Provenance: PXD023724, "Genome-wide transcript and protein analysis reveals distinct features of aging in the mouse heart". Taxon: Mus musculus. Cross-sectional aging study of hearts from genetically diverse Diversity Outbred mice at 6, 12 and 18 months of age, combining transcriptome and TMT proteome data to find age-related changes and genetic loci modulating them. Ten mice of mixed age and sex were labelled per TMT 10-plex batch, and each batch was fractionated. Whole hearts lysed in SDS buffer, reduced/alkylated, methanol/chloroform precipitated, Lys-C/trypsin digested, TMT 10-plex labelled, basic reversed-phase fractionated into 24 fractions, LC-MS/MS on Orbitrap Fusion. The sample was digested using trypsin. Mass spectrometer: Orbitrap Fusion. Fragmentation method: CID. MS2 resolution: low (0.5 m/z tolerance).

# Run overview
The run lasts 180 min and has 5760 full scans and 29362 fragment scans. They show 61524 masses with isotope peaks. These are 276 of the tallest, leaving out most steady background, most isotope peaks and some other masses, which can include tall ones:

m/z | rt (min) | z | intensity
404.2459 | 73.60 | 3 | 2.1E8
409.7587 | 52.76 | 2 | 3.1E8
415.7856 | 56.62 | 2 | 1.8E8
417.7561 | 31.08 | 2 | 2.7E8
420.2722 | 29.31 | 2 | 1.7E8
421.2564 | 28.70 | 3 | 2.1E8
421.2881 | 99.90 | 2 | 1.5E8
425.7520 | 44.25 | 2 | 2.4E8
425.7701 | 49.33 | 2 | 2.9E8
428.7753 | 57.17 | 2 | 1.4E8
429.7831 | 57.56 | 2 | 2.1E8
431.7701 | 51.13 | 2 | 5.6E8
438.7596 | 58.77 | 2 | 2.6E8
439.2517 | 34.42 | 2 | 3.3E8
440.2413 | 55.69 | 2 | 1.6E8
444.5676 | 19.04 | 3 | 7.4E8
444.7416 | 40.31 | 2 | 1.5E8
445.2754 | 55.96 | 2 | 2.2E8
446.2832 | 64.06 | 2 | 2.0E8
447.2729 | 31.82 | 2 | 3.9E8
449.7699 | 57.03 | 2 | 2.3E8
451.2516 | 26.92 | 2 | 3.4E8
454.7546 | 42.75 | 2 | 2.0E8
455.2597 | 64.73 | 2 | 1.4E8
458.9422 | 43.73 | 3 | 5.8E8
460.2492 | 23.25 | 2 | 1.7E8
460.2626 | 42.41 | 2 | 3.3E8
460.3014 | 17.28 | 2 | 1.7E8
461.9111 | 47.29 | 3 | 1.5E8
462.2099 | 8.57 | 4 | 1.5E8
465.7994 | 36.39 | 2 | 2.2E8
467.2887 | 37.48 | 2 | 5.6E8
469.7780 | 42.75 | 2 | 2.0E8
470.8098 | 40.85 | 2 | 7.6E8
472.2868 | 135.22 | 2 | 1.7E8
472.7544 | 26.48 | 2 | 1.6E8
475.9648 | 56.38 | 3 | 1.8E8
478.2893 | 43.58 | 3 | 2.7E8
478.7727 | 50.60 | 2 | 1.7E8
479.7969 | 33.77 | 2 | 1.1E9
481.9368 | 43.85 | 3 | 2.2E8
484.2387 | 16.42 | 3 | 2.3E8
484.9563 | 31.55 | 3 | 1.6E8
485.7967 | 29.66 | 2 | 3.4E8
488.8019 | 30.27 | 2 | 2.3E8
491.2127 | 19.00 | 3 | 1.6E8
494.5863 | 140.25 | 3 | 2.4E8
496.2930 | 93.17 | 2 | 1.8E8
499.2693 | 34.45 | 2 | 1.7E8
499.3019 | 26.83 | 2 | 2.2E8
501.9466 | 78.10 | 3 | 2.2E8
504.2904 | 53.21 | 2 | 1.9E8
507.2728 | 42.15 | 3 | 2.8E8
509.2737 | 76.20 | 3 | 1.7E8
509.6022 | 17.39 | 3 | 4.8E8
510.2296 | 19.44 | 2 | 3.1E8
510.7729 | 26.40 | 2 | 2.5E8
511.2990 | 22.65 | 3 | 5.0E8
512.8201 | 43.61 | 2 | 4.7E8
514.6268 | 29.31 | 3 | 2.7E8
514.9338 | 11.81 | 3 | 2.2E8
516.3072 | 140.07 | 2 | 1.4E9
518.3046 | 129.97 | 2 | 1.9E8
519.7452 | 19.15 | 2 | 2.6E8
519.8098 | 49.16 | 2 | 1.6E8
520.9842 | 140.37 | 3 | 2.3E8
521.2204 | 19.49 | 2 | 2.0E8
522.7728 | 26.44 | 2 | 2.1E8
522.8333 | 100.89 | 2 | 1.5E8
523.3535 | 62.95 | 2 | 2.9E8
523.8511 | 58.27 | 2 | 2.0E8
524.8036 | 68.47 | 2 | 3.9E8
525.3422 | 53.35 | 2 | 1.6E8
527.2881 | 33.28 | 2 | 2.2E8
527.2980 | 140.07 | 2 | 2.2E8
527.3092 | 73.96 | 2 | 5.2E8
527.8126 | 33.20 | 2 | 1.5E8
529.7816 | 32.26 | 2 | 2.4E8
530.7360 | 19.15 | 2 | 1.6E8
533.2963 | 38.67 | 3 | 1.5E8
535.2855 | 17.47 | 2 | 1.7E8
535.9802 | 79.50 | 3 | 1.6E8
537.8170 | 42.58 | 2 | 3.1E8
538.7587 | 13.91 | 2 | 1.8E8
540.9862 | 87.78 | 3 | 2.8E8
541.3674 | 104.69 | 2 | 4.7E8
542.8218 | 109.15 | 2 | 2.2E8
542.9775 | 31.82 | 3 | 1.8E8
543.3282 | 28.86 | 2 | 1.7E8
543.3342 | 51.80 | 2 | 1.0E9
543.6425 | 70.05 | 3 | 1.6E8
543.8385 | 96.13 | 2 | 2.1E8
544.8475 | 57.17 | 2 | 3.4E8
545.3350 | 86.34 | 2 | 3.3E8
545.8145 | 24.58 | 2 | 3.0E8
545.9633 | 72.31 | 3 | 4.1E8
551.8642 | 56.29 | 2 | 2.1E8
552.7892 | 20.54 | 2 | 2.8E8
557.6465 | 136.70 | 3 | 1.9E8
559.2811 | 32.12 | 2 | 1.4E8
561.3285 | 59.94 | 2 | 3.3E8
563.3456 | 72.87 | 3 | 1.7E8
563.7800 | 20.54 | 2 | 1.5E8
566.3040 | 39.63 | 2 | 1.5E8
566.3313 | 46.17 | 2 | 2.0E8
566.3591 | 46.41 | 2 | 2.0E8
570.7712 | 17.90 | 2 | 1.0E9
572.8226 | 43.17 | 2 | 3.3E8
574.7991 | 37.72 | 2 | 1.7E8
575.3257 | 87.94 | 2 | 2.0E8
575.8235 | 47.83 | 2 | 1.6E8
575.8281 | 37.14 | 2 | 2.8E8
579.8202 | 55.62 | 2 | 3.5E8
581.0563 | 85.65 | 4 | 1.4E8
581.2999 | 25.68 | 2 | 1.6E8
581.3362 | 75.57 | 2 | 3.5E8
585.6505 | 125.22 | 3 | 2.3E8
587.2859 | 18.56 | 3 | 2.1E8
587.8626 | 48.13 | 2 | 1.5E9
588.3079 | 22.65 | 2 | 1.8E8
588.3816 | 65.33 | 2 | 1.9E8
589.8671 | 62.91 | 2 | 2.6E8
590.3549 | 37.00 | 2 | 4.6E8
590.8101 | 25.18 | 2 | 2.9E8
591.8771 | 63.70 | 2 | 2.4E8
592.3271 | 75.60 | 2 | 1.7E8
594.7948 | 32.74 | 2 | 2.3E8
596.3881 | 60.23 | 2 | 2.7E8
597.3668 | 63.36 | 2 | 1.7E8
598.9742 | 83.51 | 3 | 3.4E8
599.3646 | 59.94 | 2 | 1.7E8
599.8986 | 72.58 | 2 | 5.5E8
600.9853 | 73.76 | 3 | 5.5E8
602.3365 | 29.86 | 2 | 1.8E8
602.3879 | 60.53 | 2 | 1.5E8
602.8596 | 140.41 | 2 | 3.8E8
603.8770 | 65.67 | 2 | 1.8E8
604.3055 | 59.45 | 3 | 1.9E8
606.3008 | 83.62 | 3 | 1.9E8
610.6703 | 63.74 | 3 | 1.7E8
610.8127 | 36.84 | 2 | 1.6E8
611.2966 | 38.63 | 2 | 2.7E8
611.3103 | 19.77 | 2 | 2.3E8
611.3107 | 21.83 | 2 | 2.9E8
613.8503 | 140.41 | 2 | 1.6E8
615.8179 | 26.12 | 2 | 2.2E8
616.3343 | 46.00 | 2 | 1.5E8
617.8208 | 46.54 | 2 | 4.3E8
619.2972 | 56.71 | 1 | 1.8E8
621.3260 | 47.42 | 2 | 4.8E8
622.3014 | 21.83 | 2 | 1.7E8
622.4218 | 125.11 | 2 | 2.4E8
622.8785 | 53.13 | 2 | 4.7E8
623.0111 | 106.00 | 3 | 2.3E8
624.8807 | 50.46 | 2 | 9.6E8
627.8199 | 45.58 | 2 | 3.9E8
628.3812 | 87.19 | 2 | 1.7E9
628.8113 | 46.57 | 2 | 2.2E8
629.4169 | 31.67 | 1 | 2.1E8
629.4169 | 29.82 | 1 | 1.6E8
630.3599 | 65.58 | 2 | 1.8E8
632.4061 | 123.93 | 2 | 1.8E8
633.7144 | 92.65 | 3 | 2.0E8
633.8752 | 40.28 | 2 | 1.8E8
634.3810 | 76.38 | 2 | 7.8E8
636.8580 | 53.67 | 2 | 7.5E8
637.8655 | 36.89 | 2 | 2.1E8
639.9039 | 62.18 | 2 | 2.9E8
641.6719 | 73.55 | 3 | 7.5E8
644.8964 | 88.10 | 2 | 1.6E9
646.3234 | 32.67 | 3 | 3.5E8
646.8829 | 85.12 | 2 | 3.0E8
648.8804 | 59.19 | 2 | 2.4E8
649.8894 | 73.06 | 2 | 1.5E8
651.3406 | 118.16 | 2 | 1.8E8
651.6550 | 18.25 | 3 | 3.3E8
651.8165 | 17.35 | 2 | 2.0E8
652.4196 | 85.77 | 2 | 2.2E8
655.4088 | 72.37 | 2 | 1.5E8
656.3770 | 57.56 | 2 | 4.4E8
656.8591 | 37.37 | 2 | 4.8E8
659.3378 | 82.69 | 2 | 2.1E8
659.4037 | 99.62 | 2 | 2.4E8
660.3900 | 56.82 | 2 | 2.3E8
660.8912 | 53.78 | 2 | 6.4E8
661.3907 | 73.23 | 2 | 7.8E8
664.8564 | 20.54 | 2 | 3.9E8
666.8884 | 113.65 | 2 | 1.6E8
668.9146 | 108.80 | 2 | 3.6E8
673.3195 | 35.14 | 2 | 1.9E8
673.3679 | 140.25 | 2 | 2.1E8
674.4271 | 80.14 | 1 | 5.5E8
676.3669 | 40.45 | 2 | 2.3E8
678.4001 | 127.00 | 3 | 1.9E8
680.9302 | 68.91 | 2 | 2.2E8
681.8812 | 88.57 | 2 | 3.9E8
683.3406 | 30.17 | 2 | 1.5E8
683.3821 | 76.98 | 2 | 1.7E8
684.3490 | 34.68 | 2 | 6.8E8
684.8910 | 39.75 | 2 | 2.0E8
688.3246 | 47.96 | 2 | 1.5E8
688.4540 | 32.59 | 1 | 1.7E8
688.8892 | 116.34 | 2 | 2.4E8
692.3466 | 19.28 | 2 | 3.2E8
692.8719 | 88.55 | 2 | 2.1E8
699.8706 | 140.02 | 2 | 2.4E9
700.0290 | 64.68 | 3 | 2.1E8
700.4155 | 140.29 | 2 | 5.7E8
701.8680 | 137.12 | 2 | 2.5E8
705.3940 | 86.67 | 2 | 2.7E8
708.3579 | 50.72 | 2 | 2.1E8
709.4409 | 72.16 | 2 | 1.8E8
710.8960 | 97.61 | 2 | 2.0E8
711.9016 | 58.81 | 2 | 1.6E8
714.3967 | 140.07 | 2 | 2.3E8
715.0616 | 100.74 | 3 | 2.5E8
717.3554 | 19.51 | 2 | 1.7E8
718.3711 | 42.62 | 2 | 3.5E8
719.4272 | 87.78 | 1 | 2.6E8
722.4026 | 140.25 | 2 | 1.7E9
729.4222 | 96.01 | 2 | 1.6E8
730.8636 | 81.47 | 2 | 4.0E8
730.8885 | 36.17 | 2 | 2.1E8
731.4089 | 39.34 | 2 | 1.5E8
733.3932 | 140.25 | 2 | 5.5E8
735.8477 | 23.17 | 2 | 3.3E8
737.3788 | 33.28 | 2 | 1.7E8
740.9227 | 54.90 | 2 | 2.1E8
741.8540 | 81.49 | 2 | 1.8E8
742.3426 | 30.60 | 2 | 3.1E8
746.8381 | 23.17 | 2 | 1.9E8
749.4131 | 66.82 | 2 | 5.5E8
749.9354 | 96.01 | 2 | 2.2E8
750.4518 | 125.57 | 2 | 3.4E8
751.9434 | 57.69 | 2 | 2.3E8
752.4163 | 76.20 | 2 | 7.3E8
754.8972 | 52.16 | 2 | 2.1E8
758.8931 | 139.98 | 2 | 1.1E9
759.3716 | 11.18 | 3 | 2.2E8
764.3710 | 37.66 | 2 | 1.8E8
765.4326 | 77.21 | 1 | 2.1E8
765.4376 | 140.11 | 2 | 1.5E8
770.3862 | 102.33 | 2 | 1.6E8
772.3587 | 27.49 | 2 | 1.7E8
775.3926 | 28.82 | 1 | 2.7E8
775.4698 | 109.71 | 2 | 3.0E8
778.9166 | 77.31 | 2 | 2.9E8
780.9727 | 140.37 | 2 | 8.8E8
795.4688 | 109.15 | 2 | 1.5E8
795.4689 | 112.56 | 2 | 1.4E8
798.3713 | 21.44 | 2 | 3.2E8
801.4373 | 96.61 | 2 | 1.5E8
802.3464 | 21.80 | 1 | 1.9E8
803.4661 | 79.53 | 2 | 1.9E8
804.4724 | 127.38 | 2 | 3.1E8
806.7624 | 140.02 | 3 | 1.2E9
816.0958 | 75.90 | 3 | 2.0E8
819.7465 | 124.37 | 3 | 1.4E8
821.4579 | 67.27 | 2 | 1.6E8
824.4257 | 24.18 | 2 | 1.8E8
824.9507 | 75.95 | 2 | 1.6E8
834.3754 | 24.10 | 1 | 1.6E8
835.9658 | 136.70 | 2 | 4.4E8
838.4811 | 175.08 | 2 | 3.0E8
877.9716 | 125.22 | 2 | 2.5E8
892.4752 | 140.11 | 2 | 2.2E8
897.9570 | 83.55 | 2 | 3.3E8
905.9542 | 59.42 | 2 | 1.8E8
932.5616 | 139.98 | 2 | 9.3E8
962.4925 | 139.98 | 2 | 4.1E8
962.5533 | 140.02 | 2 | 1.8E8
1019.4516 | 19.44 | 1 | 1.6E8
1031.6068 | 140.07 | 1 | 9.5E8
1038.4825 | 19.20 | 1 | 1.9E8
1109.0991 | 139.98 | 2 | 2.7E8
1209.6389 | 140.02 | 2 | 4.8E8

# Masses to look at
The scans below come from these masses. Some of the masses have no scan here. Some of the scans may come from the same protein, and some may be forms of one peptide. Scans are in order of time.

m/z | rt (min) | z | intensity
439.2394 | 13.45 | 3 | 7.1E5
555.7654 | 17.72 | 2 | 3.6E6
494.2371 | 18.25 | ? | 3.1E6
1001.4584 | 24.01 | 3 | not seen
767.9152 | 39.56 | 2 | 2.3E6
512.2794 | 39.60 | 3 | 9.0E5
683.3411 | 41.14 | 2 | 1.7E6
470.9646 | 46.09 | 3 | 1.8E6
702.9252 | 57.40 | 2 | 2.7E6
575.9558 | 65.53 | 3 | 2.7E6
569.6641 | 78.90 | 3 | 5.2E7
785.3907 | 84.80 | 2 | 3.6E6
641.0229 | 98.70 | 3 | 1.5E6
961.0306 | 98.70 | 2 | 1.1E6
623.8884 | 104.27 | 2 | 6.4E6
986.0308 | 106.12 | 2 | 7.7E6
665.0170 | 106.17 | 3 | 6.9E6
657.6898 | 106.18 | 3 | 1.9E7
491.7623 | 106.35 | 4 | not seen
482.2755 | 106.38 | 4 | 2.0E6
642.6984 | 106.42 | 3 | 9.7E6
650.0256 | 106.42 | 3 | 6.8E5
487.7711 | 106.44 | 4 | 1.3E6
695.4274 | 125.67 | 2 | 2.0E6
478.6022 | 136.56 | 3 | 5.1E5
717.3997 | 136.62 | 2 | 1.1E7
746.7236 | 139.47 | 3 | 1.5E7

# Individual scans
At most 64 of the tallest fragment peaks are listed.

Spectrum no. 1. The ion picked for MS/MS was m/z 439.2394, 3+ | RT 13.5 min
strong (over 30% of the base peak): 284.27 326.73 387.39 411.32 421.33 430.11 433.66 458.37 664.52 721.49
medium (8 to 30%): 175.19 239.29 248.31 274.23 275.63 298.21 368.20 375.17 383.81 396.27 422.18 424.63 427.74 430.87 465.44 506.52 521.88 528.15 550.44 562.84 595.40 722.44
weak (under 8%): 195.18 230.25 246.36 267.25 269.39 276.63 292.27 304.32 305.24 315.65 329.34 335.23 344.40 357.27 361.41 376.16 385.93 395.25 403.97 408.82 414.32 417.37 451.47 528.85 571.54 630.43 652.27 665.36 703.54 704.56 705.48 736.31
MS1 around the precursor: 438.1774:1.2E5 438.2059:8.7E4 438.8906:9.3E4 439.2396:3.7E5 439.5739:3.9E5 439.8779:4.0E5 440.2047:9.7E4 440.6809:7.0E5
Peptide call: [TMT6plex]-NNHGNYIVR (99%)
From: Electron transfer flavoprotein-ubiquinone oxidoreductase, mitochondrial (Etfdh, Q921G7)
Assigned peaks:
- y1, 175.19
- y2, 274.23
- y4(2+), 275.63
- b3(2+), 298.21
- b4(2+), 326.73
- b1, 344.40
- y6(2+), 361.41
- b5(2+), 383.81
- y3, 387.39
- y7(2+), 430.11
- prec-H2O(3+), 433.66
- b2, 458.37
- b6(2+), 465.44
- b7(2+), 521.88
- y4, 550.44
- b8(2+), 571.54
- b3, 595.40
- y5, 664.52
- y5 13C, 665.36
- y6, 721.49
- y6 13C, 722.44

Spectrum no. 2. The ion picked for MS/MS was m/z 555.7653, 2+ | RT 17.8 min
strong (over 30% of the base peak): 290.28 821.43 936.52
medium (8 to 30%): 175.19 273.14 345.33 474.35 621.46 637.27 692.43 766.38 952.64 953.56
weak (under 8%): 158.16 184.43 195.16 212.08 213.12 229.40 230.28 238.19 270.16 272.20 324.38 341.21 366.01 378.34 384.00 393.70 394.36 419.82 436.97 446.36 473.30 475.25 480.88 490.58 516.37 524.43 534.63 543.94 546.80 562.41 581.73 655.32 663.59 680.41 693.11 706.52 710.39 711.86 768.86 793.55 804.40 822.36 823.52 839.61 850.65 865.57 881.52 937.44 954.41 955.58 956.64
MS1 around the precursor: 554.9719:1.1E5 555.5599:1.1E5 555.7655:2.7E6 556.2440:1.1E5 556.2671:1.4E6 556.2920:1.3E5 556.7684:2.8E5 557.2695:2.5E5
Peptide call: [TMT6plex]-DEFAEDR (98%)
From: Acetyl-CoA carboxylase 2 (Acacb, E9Q4Z2)
Assigned peaks:
- y1, 175.19
- y2-NH3, 273.14
- y2, 290.28
- b1, 345.33
- y6(2+), 384.00
- a2, 446.36
- y4-NH3, 473.30
- b2, 474.35
- b2 13C, 475.25
- prec-H2O(2+), 546.80
- b3, 621.46
- y5, 637.27
- b4, 692.43
- y6, 766.38
- a5, 793.55
- b5, 821.43
- b5 13C, 822.36
- b6, 936.52
- b6 13C, 937.44

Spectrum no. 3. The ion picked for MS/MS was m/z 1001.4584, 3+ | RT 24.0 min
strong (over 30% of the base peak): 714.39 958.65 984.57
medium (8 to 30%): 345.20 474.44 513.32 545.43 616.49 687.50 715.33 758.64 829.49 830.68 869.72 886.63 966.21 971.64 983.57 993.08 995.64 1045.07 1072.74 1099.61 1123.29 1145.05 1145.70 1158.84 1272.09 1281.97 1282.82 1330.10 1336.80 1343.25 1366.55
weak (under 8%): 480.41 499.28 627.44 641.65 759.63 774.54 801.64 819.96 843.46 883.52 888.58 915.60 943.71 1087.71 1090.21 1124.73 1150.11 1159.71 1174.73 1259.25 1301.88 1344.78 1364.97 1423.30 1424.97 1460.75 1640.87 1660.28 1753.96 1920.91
Peptide call: [TMT6plex]-DEAAAAAGGEGAAAPGEQAGGAGAEGAAGGEPR with a sodium ion in place of a proton (+21.982 Da); the site is not settled (90%)
From: Myristoylated alanine-rich C-kinase substrate (Marcks, P26645)
Assigned peaks:
- b1, 345.20
- b2, 474.44
- b3, 545.43
- b4, 616.49
- b5, 687.50
- y8, 714.39
- y8 13C, 715.33
- b6, 758.64
- b6 13C, 759.63
- a7, 801.64
- b7, 829.49
- y9, 843.46
- b8, 886.63
- b18(2+), 888.58
- y23(2+), 966.21
- y11, 971.64
- prec-H2O(3+), 995.64
- b23(2+), 1045.07
- b10, 1072.74
- y26(2+), 1087.71
- y13, 1099.61
- y27(2+), 1123.29
- b25(2+), 1145.05
- y28(2+), 1158.84
- b30(2+), 1301.88
- b31(2+), 1366.55

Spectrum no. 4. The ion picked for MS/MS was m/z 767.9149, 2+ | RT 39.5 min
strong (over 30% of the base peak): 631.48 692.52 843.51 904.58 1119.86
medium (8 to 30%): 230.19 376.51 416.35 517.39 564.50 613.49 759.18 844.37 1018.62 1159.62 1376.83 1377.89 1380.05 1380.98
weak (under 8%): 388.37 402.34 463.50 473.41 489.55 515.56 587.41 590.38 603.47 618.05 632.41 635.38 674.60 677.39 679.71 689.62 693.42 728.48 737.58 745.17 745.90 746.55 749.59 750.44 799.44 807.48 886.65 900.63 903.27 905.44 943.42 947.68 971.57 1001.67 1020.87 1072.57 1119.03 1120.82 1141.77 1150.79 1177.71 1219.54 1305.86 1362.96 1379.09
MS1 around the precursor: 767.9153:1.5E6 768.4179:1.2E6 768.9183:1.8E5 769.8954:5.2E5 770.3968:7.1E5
Peptide call: [TMT6plex]-WTNPDGATSK[TMT6plex] (99%)
From: Tensin-2 (Tns2, Q8CGB6)
Assigned peaks:
- y1, 376.51
- a1, 388.37
- b1, 416.35
- y2, 463.50
- b2, 517.39
- y3, 564.50
- a3, 603.47
- b3-H2O, 613.49
- b3, 631.48
- b3 13C, 632.41
- y4, 635.38
- y5-H2O, 674.60
- y5, 692.52
- y5 13C, 693.42
- b4, 728.48
- prec-H2O(2+), 759.18
- y6, 807.48
- b5, 843.51
- b5 13C, 844.37
- y7-H2O, 886.65
- b6, 900.63
- y7, 904.58
- y7 13C, 905.44
- b7, 971.57
- y8-NH3, 1001.67
- y8, 1018.62
- b8, 1072.57
- y9, 1119.86
- y9 13C, 1120.82
- b9-H2O, 1141.77
- b9, 1159.62

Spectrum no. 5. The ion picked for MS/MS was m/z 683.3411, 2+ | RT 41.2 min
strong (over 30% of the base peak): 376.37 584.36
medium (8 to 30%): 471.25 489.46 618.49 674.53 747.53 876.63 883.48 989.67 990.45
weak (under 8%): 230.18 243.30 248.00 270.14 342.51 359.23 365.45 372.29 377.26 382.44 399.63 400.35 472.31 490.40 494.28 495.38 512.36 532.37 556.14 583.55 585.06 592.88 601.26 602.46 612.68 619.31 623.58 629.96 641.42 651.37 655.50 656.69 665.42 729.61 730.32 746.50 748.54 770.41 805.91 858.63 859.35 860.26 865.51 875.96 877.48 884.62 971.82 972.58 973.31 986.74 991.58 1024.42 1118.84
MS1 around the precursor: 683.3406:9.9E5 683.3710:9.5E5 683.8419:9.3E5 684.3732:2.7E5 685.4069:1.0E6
Peptide call: C[Carbamidomethyl]SELEEELK[TMT6plex] (99%)
From: Tropomyosin alpha-3 chain (Tpm3, P21107)
Assigned peaks:
- b2-H2O, 230.18
- b3-H2O, 359.23
- y1, 376.37
- y2, 489.46
- b5-H2O, 601.26
- b5-H2O 13C, 602.46
- y3, 618.49
- b5, 619.31
- prec-H2O(2+), 674.53
- y4-H2O, 729.61
- y4, 747.53
- y4 13C, 748.54
- y5-H2O, 858.63
- b7-H2O, 859.35
- b7-H2O 13C, 860.26
- y5, 876.63
- y6, 989.67
- b8, 990.45
- b8 13C, 991.58
- y7, 1118.84

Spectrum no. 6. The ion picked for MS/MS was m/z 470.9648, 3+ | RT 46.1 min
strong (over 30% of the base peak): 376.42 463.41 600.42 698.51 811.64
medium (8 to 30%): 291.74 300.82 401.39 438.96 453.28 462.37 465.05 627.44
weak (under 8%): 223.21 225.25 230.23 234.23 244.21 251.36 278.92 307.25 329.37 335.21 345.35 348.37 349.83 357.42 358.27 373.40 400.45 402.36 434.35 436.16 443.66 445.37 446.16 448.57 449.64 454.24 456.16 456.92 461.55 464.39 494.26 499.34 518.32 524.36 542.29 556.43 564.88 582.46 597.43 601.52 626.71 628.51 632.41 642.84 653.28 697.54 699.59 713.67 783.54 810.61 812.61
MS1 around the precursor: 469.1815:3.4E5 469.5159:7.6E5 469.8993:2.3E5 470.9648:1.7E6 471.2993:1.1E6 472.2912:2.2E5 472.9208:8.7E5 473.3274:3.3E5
Peptide call: [TMT6plex]-VAVGAALHSK[TMT6plex] (99%)
From: Protein transport protein Sec31B (Sec31b, Q3TZ89)
Assigned peaks:
- y3(2+), 300.82
- b1, 329.37
- b6(2+), 349.83
- y1, 376.42
- b2, 400.45
- y2-H2O, 445.37
- y2, 463.41
- y2 13C, 464.39
- prec-H2O(3+), 465.05
- b3, 499.34
- b4, 556.43
- y3-H2O, 582.46
- y3, 600.42
- y3 13C, 601.52
- b5, 627.44
- b5 13C, 628.51
- b6, 698.51
- b6 13C, 699.59
- b7, 811.64
- b7 13C, 812.61

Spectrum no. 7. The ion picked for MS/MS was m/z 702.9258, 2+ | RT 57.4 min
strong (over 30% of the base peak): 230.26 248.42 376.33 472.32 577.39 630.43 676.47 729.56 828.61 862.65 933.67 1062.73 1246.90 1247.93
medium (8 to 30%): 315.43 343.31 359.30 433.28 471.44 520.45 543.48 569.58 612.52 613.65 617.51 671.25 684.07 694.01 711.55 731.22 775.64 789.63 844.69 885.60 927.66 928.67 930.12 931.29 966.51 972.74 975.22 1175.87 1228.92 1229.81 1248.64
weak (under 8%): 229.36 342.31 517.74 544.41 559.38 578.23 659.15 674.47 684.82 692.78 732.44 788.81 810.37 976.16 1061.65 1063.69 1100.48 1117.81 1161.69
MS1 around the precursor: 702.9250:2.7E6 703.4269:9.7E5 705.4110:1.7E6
Peptide call: [TMT6plex]-IEASVVGSGK[TMT6plex] (99%)
From: Myomesin-1 (Myom1, Q62234)
Assigned peaks:
- a1, 315.43
- b1, 343.31
- y1-NH3, 359.30
- y1, 376.33
- y2, 433.28
- b2, 472.32
- y3, 520.45
- b3, 543.48
- b3 13C, 544.41
- y4-H2O, 559.38
- y4, 577.39
- y4 13C, 578.23
- b4-H2O, 612.52
- b4-H2O 13C, 613.65
- b4, 630.43
- y5, 676.47
- prec-H2O(2+), 694.01
- b5-H2O, 711.55
- b5, 729.56
- y6, 775.64
- b6, 828.61
- y7-H2O, 844.69
- y7, 862.65
- b7, 885.60
- y8, 933.67
- b8, 972.74
- y9, 1062.73
- y9 13C, 1063.69

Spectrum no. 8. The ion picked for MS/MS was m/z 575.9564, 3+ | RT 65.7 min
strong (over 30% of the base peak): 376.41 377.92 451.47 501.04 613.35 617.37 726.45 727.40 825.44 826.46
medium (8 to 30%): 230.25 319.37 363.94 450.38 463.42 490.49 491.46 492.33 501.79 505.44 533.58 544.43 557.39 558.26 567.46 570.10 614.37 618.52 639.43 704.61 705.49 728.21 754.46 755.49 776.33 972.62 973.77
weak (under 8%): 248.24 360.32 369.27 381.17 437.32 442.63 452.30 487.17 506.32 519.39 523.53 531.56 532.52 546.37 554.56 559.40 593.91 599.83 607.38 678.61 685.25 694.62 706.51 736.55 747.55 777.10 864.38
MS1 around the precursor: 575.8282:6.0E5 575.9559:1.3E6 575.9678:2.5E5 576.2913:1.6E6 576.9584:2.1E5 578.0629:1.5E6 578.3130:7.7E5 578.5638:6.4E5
Peptide call: [TMT6plex]-NTGDHFVLYMGSR (99%)
From: Laminin subunit alpha-5 (Lama5, Q61001)
Assigned peaks:
- y3, 319.37
- y6(2+), 363.94
- b5(2+), 377.92
- y4, 450.38
- b6(2+), 451.47
- b7(2+), 501.04
- y9-H2O(2+), 546.37
- b8(2+), 557.39
- prec-H2O(3+), 570.10
- y5, 613.35
- y5 13C, 614.37
- b4, 617.37
- b4 13C, 618.52
- b10(2+), 704.61
- y6, 726.45
- y6 13C, 727.40
- b5, 754.46
- b12(2+), 776.33
- y7, 825.44
- y8, 972.62

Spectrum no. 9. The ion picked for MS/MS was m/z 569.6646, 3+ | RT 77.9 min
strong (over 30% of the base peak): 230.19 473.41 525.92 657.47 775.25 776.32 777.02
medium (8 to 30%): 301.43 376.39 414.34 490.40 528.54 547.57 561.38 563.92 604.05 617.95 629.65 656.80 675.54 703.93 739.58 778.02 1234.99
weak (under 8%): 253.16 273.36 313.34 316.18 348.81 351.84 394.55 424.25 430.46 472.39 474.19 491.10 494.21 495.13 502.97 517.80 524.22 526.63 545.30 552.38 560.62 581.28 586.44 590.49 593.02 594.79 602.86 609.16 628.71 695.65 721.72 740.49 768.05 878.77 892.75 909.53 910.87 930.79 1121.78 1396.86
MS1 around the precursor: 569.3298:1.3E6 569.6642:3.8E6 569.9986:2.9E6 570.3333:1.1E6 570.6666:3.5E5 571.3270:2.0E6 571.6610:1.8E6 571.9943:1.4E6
Peptide call: no peptide assigned

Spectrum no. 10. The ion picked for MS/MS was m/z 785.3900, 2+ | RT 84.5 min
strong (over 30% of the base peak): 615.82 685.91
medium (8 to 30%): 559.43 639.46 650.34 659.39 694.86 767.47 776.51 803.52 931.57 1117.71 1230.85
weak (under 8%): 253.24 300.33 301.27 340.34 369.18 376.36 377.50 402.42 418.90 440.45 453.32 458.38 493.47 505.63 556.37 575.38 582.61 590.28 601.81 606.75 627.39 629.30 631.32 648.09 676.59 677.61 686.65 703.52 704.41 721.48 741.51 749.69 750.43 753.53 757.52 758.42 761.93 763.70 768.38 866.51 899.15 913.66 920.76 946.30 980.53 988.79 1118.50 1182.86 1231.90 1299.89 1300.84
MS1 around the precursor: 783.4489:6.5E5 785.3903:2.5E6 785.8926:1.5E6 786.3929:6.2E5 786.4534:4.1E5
Peptide call: [TMT6plex]-ASAMNVQGELSAY (99%)
From: Myomesin-1 (Myom1, Q62234)
Assigned peaks:
- y2, 253.24
- b1, 301.27
- y3, 340.34
- y4, 453.32
- b4, 590.28
- y6, 639.46
- a5, 676.59
- b5, 704.41
- y7, 767.47
- y7 13C, 768.38
- prec-H2O(2+), 776.51
- b6, 803.52
- y8, 866.51
- b7, 931.57
- y9, 980.53
- b9, 1117.71
- b10, 1230.85
- b10 13C, 1231.90
- b11-NH3, 1300.84

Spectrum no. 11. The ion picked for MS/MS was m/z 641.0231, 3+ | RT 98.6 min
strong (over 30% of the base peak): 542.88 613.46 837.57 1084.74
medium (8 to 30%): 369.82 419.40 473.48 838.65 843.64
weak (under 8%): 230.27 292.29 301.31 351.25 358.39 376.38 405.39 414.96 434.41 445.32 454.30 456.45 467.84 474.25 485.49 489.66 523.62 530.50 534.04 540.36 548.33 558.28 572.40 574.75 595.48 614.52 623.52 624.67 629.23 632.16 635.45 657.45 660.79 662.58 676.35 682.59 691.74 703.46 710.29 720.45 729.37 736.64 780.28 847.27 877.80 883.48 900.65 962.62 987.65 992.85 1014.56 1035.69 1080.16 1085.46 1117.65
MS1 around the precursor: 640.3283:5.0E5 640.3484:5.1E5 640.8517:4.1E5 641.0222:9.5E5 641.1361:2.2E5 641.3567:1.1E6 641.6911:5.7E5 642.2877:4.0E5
Peptide call: [TMT6plex]-ASGPVPVPSGPSEELLR (90%)
From: EMILIN-1 (Emilin1, Q99K41)
Assigned peaks:
- b1, 301.31
- b6(2+), 369.82
- b7(2+), 419.40
- b3, 445.32
- y4, 530.50
- y10(2+), 542.88
- a5, 613.46
- b7, 837.57
- b7 13C, 838.65
- y7, 843.64
- y8, 900.65
- y9, 987.65
- y10, 1084.74

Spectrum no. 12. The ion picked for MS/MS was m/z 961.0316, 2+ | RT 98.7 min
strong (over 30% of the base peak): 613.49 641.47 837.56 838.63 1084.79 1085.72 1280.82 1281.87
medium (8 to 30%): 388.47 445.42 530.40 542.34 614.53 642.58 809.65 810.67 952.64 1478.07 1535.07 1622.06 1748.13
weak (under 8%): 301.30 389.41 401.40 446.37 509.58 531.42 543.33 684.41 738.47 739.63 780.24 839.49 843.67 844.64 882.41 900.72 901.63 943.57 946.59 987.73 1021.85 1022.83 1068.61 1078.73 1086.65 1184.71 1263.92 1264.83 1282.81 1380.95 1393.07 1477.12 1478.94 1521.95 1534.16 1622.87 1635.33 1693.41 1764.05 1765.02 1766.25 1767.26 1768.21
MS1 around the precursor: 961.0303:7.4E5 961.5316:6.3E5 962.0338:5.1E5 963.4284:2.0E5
The same neutral mass as scan 11, in a different charge state and at about the same time. Shared peaks include scan 11's b1, b3, b7, y4, y7, y8, y9 and y10.
Peptide call: [TMT6plex]-ASGPVPVPSGPSEELLR (99%)
From: EMILIN-1 (Emilin1, Q99K41)
Assigned peaks:
- b1, 301.30
- b2, 388.47
- y3, 401.40
- b3, 445.42
- y4, 530.40
- y4 13C, 531.42
- b4, 542.34
- a5, 613.49
- b5, 641.47
- b5 13C, 642.58
- b6, 738.47
- a7, 809.65
- b7, 837.56
- y7, 843.67
- y8, 900.72
- y9, 987.73
- b10, 1078.73
- y10, 1084.79
- y12, 1280.82

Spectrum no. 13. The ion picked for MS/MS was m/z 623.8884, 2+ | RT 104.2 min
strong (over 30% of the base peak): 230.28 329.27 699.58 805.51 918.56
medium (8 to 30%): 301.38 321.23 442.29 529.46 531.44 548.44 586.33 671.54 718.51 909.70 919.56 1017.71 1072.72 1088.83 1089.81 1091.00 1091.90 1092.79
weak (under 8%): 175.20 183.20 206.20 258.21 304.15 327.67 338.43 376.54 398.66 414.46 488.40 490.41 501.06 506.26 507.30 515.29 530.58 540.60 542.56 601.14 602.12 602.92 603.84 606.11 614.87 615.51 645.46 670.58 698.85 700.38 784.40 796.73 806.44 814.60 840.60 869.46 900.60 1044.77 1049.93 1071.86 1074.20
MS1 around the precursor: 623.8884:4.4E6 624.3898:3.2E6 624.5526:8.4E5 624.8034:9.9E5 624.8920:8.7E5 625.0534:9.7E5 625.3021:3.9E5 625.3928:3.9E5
Peptide call: [TMT6plex]-VISGIPIYR (99%)
From: 2-oxoisovalerate dehydrogenase subunit alpha, mitochondrial (Bckdha, P50136)
Assigned peaks:
- y1, 175.20
- a1, 301.38
- y2-NH3, 321.23
- b1, 329.27
- a2, 414.46
- b2, 442.29
- b3, 529.46
- y4-NH3, 531.44
- y4, 548.44
- b4, 586.33
- prec-H2O(2+), 614.87
- a5, 671.54
- b5, 699.58
- b5 13C, 700.38
- y6, 718.51
- b6, 796.73
- y7, 805.51
- y7 13C, 806.44
- y8-H2O, 900.60
- b7, 909.70
- y8, 918.56
- y8 13C, 919.56
- b8, 1072.72

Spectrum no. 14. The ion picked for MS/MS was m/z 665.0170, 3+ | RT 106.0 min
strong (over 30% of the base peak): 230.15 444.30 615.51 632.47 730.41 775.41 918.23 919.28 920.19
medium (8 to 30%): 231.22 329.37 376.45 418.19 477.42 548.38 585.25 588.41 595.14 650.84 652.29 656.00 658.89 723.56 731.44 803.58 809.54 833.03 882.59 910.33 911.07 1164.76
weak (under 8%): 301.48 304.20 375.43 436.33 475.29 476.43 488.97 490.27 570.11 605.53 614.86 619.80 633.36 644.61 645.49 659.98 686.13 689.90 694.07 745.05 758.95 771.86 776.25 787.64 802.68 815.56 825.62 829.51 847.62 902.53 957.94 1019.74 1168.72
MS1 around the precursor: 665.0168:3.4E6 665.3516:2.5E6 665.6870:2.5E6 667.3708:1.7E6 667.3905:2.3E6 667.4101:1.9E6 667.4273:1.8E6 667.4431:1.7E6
Peptide call: none found

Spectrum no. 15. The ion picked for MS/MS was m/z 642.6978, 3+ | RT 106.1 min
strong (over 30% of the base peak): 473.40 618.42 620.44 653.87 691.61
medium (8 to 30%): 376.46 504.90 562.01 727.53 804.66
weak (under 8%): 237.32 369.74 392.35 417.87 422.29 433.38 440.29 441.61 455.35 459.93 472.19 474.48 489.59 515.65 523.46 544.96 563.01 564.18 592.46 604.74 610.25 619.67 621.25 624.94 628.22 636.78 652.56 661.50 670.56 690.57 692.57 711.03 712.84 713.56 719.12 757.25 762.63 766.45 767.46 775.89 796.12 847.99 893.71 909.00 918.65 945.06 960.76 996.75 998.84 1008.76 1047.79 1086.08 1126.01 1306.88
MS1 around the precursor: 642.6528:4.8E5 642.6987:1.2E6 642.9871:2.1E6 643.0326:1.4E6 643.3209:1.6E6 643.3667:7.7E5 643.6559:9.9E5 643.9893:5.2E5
Peptide call: [TMT6plex]-DGIHNLENIAFPK[TMT6plex] (99%)
From: Proteasome subunit beta type-2 (Psmb2, Q9R1P3)
Assigned peaks:
- y2(2+), 237.32
- y1, 376.46
- b6(2+), 440.29
- y2-H2O, 455.35
- y2, 473.40
- y2 13C, 474.48
- b7(2+), 504.90
- b8(2+), 562.01
- b9(2+), 618.42
- y3, 620.44
- y3 13C, 621.25
- b10(2+), 653.87
- y4, 691.61
- y4 13C, 692.57
- b11(2+), 727.53
- b5, 766.45
- y5, 804.66
- y6, 918.65
- b7, 1008.76
- y7, 1047.79
- b10, 1306.88

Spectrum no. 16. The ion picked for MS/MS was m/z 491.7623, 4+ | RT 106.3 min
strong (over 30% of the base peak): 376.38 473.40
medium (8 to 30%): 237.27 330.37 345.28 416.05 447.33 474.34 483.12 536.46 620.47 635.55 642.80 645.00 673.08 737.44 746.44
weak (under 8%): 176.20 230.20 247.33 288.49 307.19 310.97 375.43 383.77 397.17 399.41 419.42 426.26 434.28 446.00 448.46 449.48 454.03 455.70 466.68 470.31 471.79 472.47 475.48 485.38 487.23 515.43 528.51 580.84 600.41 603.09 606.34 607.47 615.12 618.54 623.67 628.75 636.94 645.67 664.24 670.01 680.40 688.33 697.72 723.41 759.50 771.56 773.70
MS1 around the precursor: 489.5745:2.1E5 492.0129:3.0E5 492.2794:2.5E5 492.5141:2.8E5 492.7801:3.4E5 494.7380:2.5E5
Compared with scan 15, the neutral mass is about 37.95 Da heavier. The peaks in common include scan 15's y1, y2, y2(2+) and y3. Moved by the same mass, divided by the ion's charge: that scan's b10(2+) to 673.08, b11(2+) to 746.44.
Peptide call: [TMT6plex]-DGIHNLENIAFPK[TMT6plex], carrying a calcium ion in place of two protons (+37.947 Da) at an undetermined site (90%)
From: Proteasome subunit beta type-2 (Psmb2, Q9R1P3)
Assigned peaks:
- y2(2+), 237.27
- y1, 376.38
- y2, 473.40
- y2 13C, 474.34
- y3, 620.47
- b10(2+), 673.08
- b11-H2O(2+), 737.44
- b11(2+), 746.44

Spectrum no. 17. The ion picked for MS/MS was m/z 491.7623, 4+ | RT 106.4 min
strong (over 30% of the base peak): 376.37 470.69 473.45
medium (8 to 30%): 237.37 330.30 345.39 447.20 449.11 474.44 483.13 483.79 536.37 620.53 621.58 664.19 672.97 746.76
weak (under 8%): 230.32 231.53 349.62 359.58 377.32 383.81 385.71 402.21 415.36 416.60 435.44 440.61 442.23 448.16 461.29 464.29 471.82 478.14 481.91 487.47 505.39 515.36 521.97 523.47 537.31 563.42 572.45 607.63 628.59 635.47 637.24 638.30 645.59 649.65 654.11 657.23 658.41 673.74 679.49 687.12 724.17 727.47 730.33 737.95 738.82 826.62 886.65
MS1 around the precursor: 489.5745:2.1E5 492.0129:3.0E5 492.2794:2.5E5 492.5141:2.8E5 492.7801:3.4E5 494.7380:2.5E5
Same precursor as scan 16 and at about the same time. A modification may sit on another residue here, which would move the fragments between the two sites. Shared peaks include scan 16's b10(2+), b11(2+), y1, y2, y2(2+) and y3.
Peptide call: [TMT6plex]-DGIHNLENIAFPK[TMT6plex] with a calcium ion in place of two protons (+37.947 Da) (unlocalised) (90%)
From: Proteasome subunit beta type-2 (Psmb2, Q9R1P3)
Assigned peaks:
- y2(2+), 237.37
- b1, 345.39
- y1, 376.37
- y1 13C, 377.32
- b2, 402.21
- y2, 473.45
- y2 13C, 474.44
- b3, 515.36
- y3, 620.53
- b10-H2O(2+), 664.19
- b10(2+), 672.97
- b11(2+), 746.76

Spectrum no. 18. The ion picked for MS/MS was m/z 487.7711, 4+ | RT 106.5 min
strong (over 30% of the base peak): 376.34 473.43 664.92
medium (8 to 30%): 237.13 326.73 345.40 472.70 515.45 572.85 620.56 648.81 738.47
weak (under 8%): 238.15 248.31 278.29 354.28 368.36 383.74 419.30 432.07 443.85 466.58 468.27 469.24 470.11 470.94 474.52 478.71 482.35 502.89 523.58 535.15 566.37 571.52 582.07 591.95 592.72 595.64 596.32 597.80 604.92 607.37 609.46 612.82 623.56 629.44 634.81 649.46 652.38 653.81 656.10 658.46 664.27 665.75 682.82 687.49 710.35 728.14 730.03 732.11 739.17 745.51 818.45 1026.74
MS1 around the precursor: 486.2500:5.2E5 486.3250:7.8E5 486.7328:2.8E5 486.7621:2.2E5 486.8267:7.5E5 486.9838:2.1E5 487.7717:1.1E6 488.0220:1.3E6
Against scan 15, this peptide measures about 21.98 Da heavier. Recurring here: scan 15's y1, y2, y2(2+) and y3. Shifted by that mass, divided by the ion's charge: scan 15's b8(2+) to 572.85, b9(2+) to 629.44, b10(2+) to 664.92, b11(2+) to 738.47.
Peptide call: [TMT6plex]-DGIHNLENIAFPK[TMT6plex] and a sodium ion in place of a proton (+21.982 Da), position not fixed by the fragments (90%)
From: Proteasome subunit beta type-2 (Psmb2, Q9R1P3)
Assigned peaks:
- y2(2+), 237.13
- b4(2+), 326.73
- b1, 345.40
- y1, 376.34
- y2, 473.43
- y2 13C, 474.52
- b3, 515.45
- b8(2+), 572.85
- y8(2+), 591.95
- y3, 620.56
- b9(2+), 629.44
- y9(2+), 648.81
- b4, 652.38
- b10(2+), 664.92
- b11(2+), 738.47

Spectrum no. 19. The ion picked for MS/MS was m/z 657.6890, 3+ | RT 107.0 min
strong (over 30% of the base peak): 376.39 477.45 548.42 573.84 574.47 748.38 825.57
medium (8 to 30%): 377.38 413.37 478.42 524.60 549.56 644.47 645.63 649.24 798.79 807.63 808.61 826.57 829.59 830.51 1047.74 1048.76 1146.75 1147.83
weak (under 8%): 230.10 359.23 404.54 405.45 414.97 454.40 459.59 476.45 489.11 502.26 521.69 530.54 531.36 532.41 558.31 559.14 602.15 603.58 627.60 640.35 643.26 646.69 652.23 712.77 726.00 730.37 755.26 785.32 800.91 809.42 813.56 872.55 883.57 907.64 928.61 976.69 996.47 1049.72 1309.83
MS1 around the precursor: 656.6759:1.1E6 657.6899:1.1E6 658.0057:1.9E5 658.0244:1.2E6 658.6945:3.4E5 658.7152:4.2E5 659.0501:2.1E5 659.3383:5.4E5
Peptide call: [TMT6plex]-VDGNDVFAVYNATK[TMT6plex] (99%)
From: 2-oxoisovalerate dehydrogenase subunit alpha, mitochondrial (Bckdha, P50136)
Assigned peaks:
- y1, 376.39
- y1 13C, 377.38
- y5(2+), 413.37
- y2, 477.45
- y2 13C, 478.42
- b8(2+), 524.60
- y3-H2O, 530.54
- y3, 548.42
- y3 13C, 549.56
- b9(2+), 573.84
- y4-H2O, 644.47
- b5, 730.37
- b13(2+), 798.79
- y5-H2O, 807.63
- y5-NH3, 808.61
- y5-NH3 13C, 809.42
- y5, 825.57
- y5 13C, 826.57
- b6, 829.59
- b6 13C, 830.51
- y6-NH3, 907.64
- b7, 976.69
- b8, 1047.74
- b9, 1146.75
- b10, 1309.83

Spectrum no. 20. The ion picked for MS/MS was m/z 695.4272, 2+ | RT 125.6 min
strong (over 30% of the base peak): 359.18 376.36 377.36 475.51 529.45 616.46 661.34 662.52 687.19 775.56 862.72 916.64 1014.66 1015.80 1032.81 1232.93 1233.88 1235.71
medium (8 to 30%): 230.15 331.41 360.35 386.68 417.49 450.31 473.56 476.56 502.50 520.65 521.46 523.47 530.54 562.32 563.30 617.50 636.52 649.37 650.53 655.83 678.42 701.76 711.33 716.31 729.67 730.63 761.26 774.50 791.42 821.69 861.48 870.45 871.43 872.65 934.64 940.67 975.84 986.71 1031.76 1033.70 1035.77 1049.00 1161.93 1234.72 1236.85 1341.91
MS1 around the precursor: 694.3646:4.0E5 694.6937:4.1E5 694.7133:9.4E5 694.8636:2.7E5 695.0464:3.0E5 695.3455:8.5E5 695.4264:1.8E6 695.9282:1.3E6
Peptide call: [TMT6plex]-EGLSLWVK[TMT6plex] (99%)
From: SUN domain-containing protein 1 (Sun1, Q9D666)
Assigned peaks:
- a1, 331.41
- b1, 359.18
- y1, 376.36
- y2, 475.51
- y2 13C, 476.56
- b3, 529.45
- b4, 616.46
- y3, 661.34
- b5, 729.67
- y4, 774.50
- y5, 861.48
- b7, 1014.66
- b7 13C, 1015.80
- y7, 1031.76

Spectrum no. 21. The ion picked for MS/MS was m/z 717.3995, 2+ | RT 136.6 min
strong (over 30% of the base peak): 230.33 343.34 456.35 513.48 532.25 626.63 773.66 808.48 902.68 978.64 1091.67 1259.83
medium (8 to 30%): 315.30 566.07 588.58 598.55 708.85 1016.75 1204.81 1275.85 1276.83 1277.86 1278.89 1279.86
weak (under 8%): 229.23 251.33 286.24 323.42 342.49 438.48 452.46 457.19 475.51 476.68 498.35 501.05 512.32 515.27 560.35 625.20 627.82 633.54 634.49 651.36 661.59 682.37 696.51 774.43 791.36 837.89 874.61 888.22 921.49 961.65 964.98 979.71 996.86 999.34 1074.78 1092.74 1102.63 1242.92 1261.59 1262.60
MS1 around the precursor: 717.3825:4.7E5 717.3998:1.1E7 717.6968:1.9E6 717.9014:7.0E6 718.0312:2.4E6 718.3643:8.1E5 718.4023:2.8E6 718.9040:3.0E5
Peptide call: [TMT6plex]-LLGIFENQDR (99%)
From: Diphosphoinositol polyphosphate phosphohydrolase 2 (Nudt4, Q8R2U6)
Assigned peaks:
- a1, 315.30
- b1, 343.34
- b2-H2O, 438.48
- b2, 456.35
- b2 13C, 457.19
- b3, 513.48
- y4-NH3, 515.27
- y4, 532.25
- a4, 598.55
- b4, 626.63
- b4 13C, 627.82
- prec-H2O(2+), 708.85
- b5, 773.66
- y6-NH3, 791.36
- y6, 808.48
- b6, 902.68
- y7, 921.49
- y8, 978.64
- y8 13C, 979.71
- b7, 1016.75
- y9, 1091.67
- y9 13C, 1092.74
- b9, 1259.83

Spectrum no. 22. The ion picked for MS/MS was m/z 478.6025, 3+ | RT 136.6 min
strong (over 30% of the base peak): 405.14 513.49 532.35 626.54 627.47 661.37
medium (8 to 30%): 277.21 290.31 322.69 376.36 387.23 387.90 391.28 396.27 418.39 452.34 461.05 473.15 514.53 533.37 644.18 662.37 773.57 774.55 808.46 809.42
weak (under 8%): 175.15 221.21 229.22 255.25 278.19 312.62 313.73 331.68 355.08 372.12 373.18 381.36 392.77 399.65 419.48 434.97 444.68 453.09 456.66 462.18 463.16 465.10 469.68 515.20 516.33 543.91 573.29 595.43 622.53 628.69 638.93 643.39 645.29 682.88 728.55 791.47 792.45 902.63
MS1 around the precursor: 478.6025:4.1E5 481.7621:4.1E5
Same neutral mass as scan 21, at another charge and at about the same time. The peaks in common include that scan's b3, b4, b5, b6, y4 and y6.
Peptide call: [TMT6plex]-LLGIFENQDR (99%)
From: Diphosphoinositol polyphosphate phosphohydrolase 2 (Nudt4, Q8R2U6)
Assigned peaks:
- y1, 175.15
- y2, 290.31
- b5(2+), 387.23
- y6(2+), 405.14
- y3, 418.39
- b3, 513.49
- b3 13C, 514.53
- y4, 532.35
- b4, 626.54
- y5-H2O, 643.39
- y5, 661.37
- b5, 773.57
- b5 13C, 774.55
- y6, 808.46
- b6, 902.63

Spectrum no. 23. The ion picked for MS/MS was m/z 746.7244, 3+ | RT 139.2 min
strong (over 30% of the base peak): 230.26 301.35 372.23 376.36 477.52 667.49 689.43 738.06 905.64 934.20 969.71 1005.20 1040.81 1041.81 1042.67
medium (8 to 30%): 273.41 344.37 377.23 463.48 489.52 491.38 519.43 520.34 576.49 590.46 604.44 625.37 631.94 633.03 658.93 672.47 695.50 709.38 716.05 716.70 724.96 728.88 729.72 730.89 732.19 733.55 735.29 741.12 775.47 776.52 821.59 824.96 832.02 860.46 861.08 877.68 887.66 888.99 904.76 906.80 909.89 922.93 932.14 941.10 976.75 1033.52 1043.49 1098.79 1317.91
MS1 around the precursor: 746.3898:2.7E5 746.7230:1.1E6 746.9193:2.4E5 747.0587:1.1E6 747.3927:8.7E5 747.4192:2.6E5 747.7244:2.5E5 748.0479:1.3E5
Peptide call: unassigned

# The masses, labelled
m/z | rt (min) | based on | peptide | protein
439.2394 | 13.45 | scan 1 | [TMT6plex]-NNHGNYIVR | Etfdh
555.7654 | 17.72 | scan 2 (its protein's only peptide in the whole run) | [TMT6plex]-DEFAEDR | Acacb (rests on one peptide)
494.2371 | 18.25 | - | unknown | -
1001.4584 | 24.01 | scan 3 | [TMT6plex]-DEAAAAAGGEGAAAPGEQAGGAGAEGAAGGEPR, carrying a sodium ion in place of a proton (+21.982 Da) at an undetermined site | Marcks
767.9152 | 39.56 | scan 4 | [TMT6plex]-WTNPDGATSK[TMT6plex] | Tns2
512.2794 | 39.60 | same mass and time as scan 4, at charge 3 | [TMT6plex]-WTNPDGATSK[TMT6plex] | Tns2
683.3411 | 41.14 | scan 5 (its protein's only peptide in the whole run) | C[Carbamidomethyl]SELEEELK[TMT6plex] | Tpm3 (rests on one peptide)
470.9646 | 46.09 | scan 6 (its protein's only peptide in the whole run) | [TMT6plex]-VAVGAALHSK[TMT6plex] | Sec31b (rests on one peptide)
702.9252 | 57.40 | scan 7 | [TMT6plex]-IEASVVGSGK[TMT6plex] | Myom1
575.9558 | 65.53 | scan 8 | [TMT6plex]-NTGDHFVLYMGSR | Lama5
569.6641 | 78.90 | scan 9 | unknown | -
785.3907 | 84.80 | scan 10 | [TMT6plex]-ASAMNVQGELSAY | Myom1
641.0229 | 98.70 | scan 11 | [TMT6plex]-ASGPVPVPSGPSEELLR | Emilin1
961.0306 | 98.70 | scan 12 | [TMT6plex]-ASGPVPVPSGPSEELLR | Emilin1
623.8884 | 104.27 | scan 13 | [TMT6plex]-VISGIPIYR | Bckdha
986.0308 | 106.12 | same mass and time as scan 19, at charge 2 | [TMT6plex]-VDGNDVFAVYNATK[TMT6plex] | Bckdha
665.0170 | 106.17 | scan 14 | unknown | -
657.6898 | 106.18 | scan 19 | [TMT6plex]-VDGNDVFAVYNATK[TMT6plex] | Bckdha
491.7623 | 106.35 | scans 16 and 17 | [TMT6plex]-DGIHNLENIAFPK[TMT6plex] + a calcium ion in place of two protons (+37.947 Da) (site open) | Psmb2
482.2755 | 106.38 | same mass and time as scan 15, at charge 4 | [TMT6plex]-DGIHNLENIAFPK[TMT6plex] | Psmb2
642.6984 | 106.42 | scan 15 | [TMT6plex]-DGIHNLENIAFPK[TMT6plex] | Psmb2
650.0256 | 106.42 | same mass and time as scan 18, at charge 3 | [TMT6plex]-DGIHNLENIAFPK[TMT6plex] + a sodium ion in place of a proton (+21.982 Da) (site open) | Psmb2
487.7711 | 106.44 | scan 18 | [TMT6plex]-DGIHNLENIAFPK[TMT6plex] with a sodium ion in place of a proton (+21.982 Da); the site is not settled | Psmb2
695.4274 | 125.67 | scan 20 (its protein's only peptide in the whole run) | [TMT6plex]-EGLSLWVK[TMT6plex] | Sun1 (rests on one peptide)
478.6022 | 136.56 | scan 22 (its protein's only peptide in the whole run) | [TMT6plex]-LLGIFENQDR | Nudt4 (rests on one peptide)
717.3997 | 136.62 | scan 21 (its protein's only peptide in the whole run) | [TMT6plex]-LLGIFENQDR | Nudt4 (rests on one peptide)
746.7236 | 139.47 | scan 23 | unknown | -

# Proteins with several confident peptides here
- Scans 7 and 10: 2 peptides of Myomesin-1 (Myom1, Q62234). These scans cover residues 333-345 and 753-762 of its 1667 residues.
- Scans 13 and 19: 2 peptides of 2-oxoisovalerate dehydrogenase subunit alpha, mitochondrial (Bckdha, P50136). These scans cover residues 69-77 and 295-308 of its 442 residues.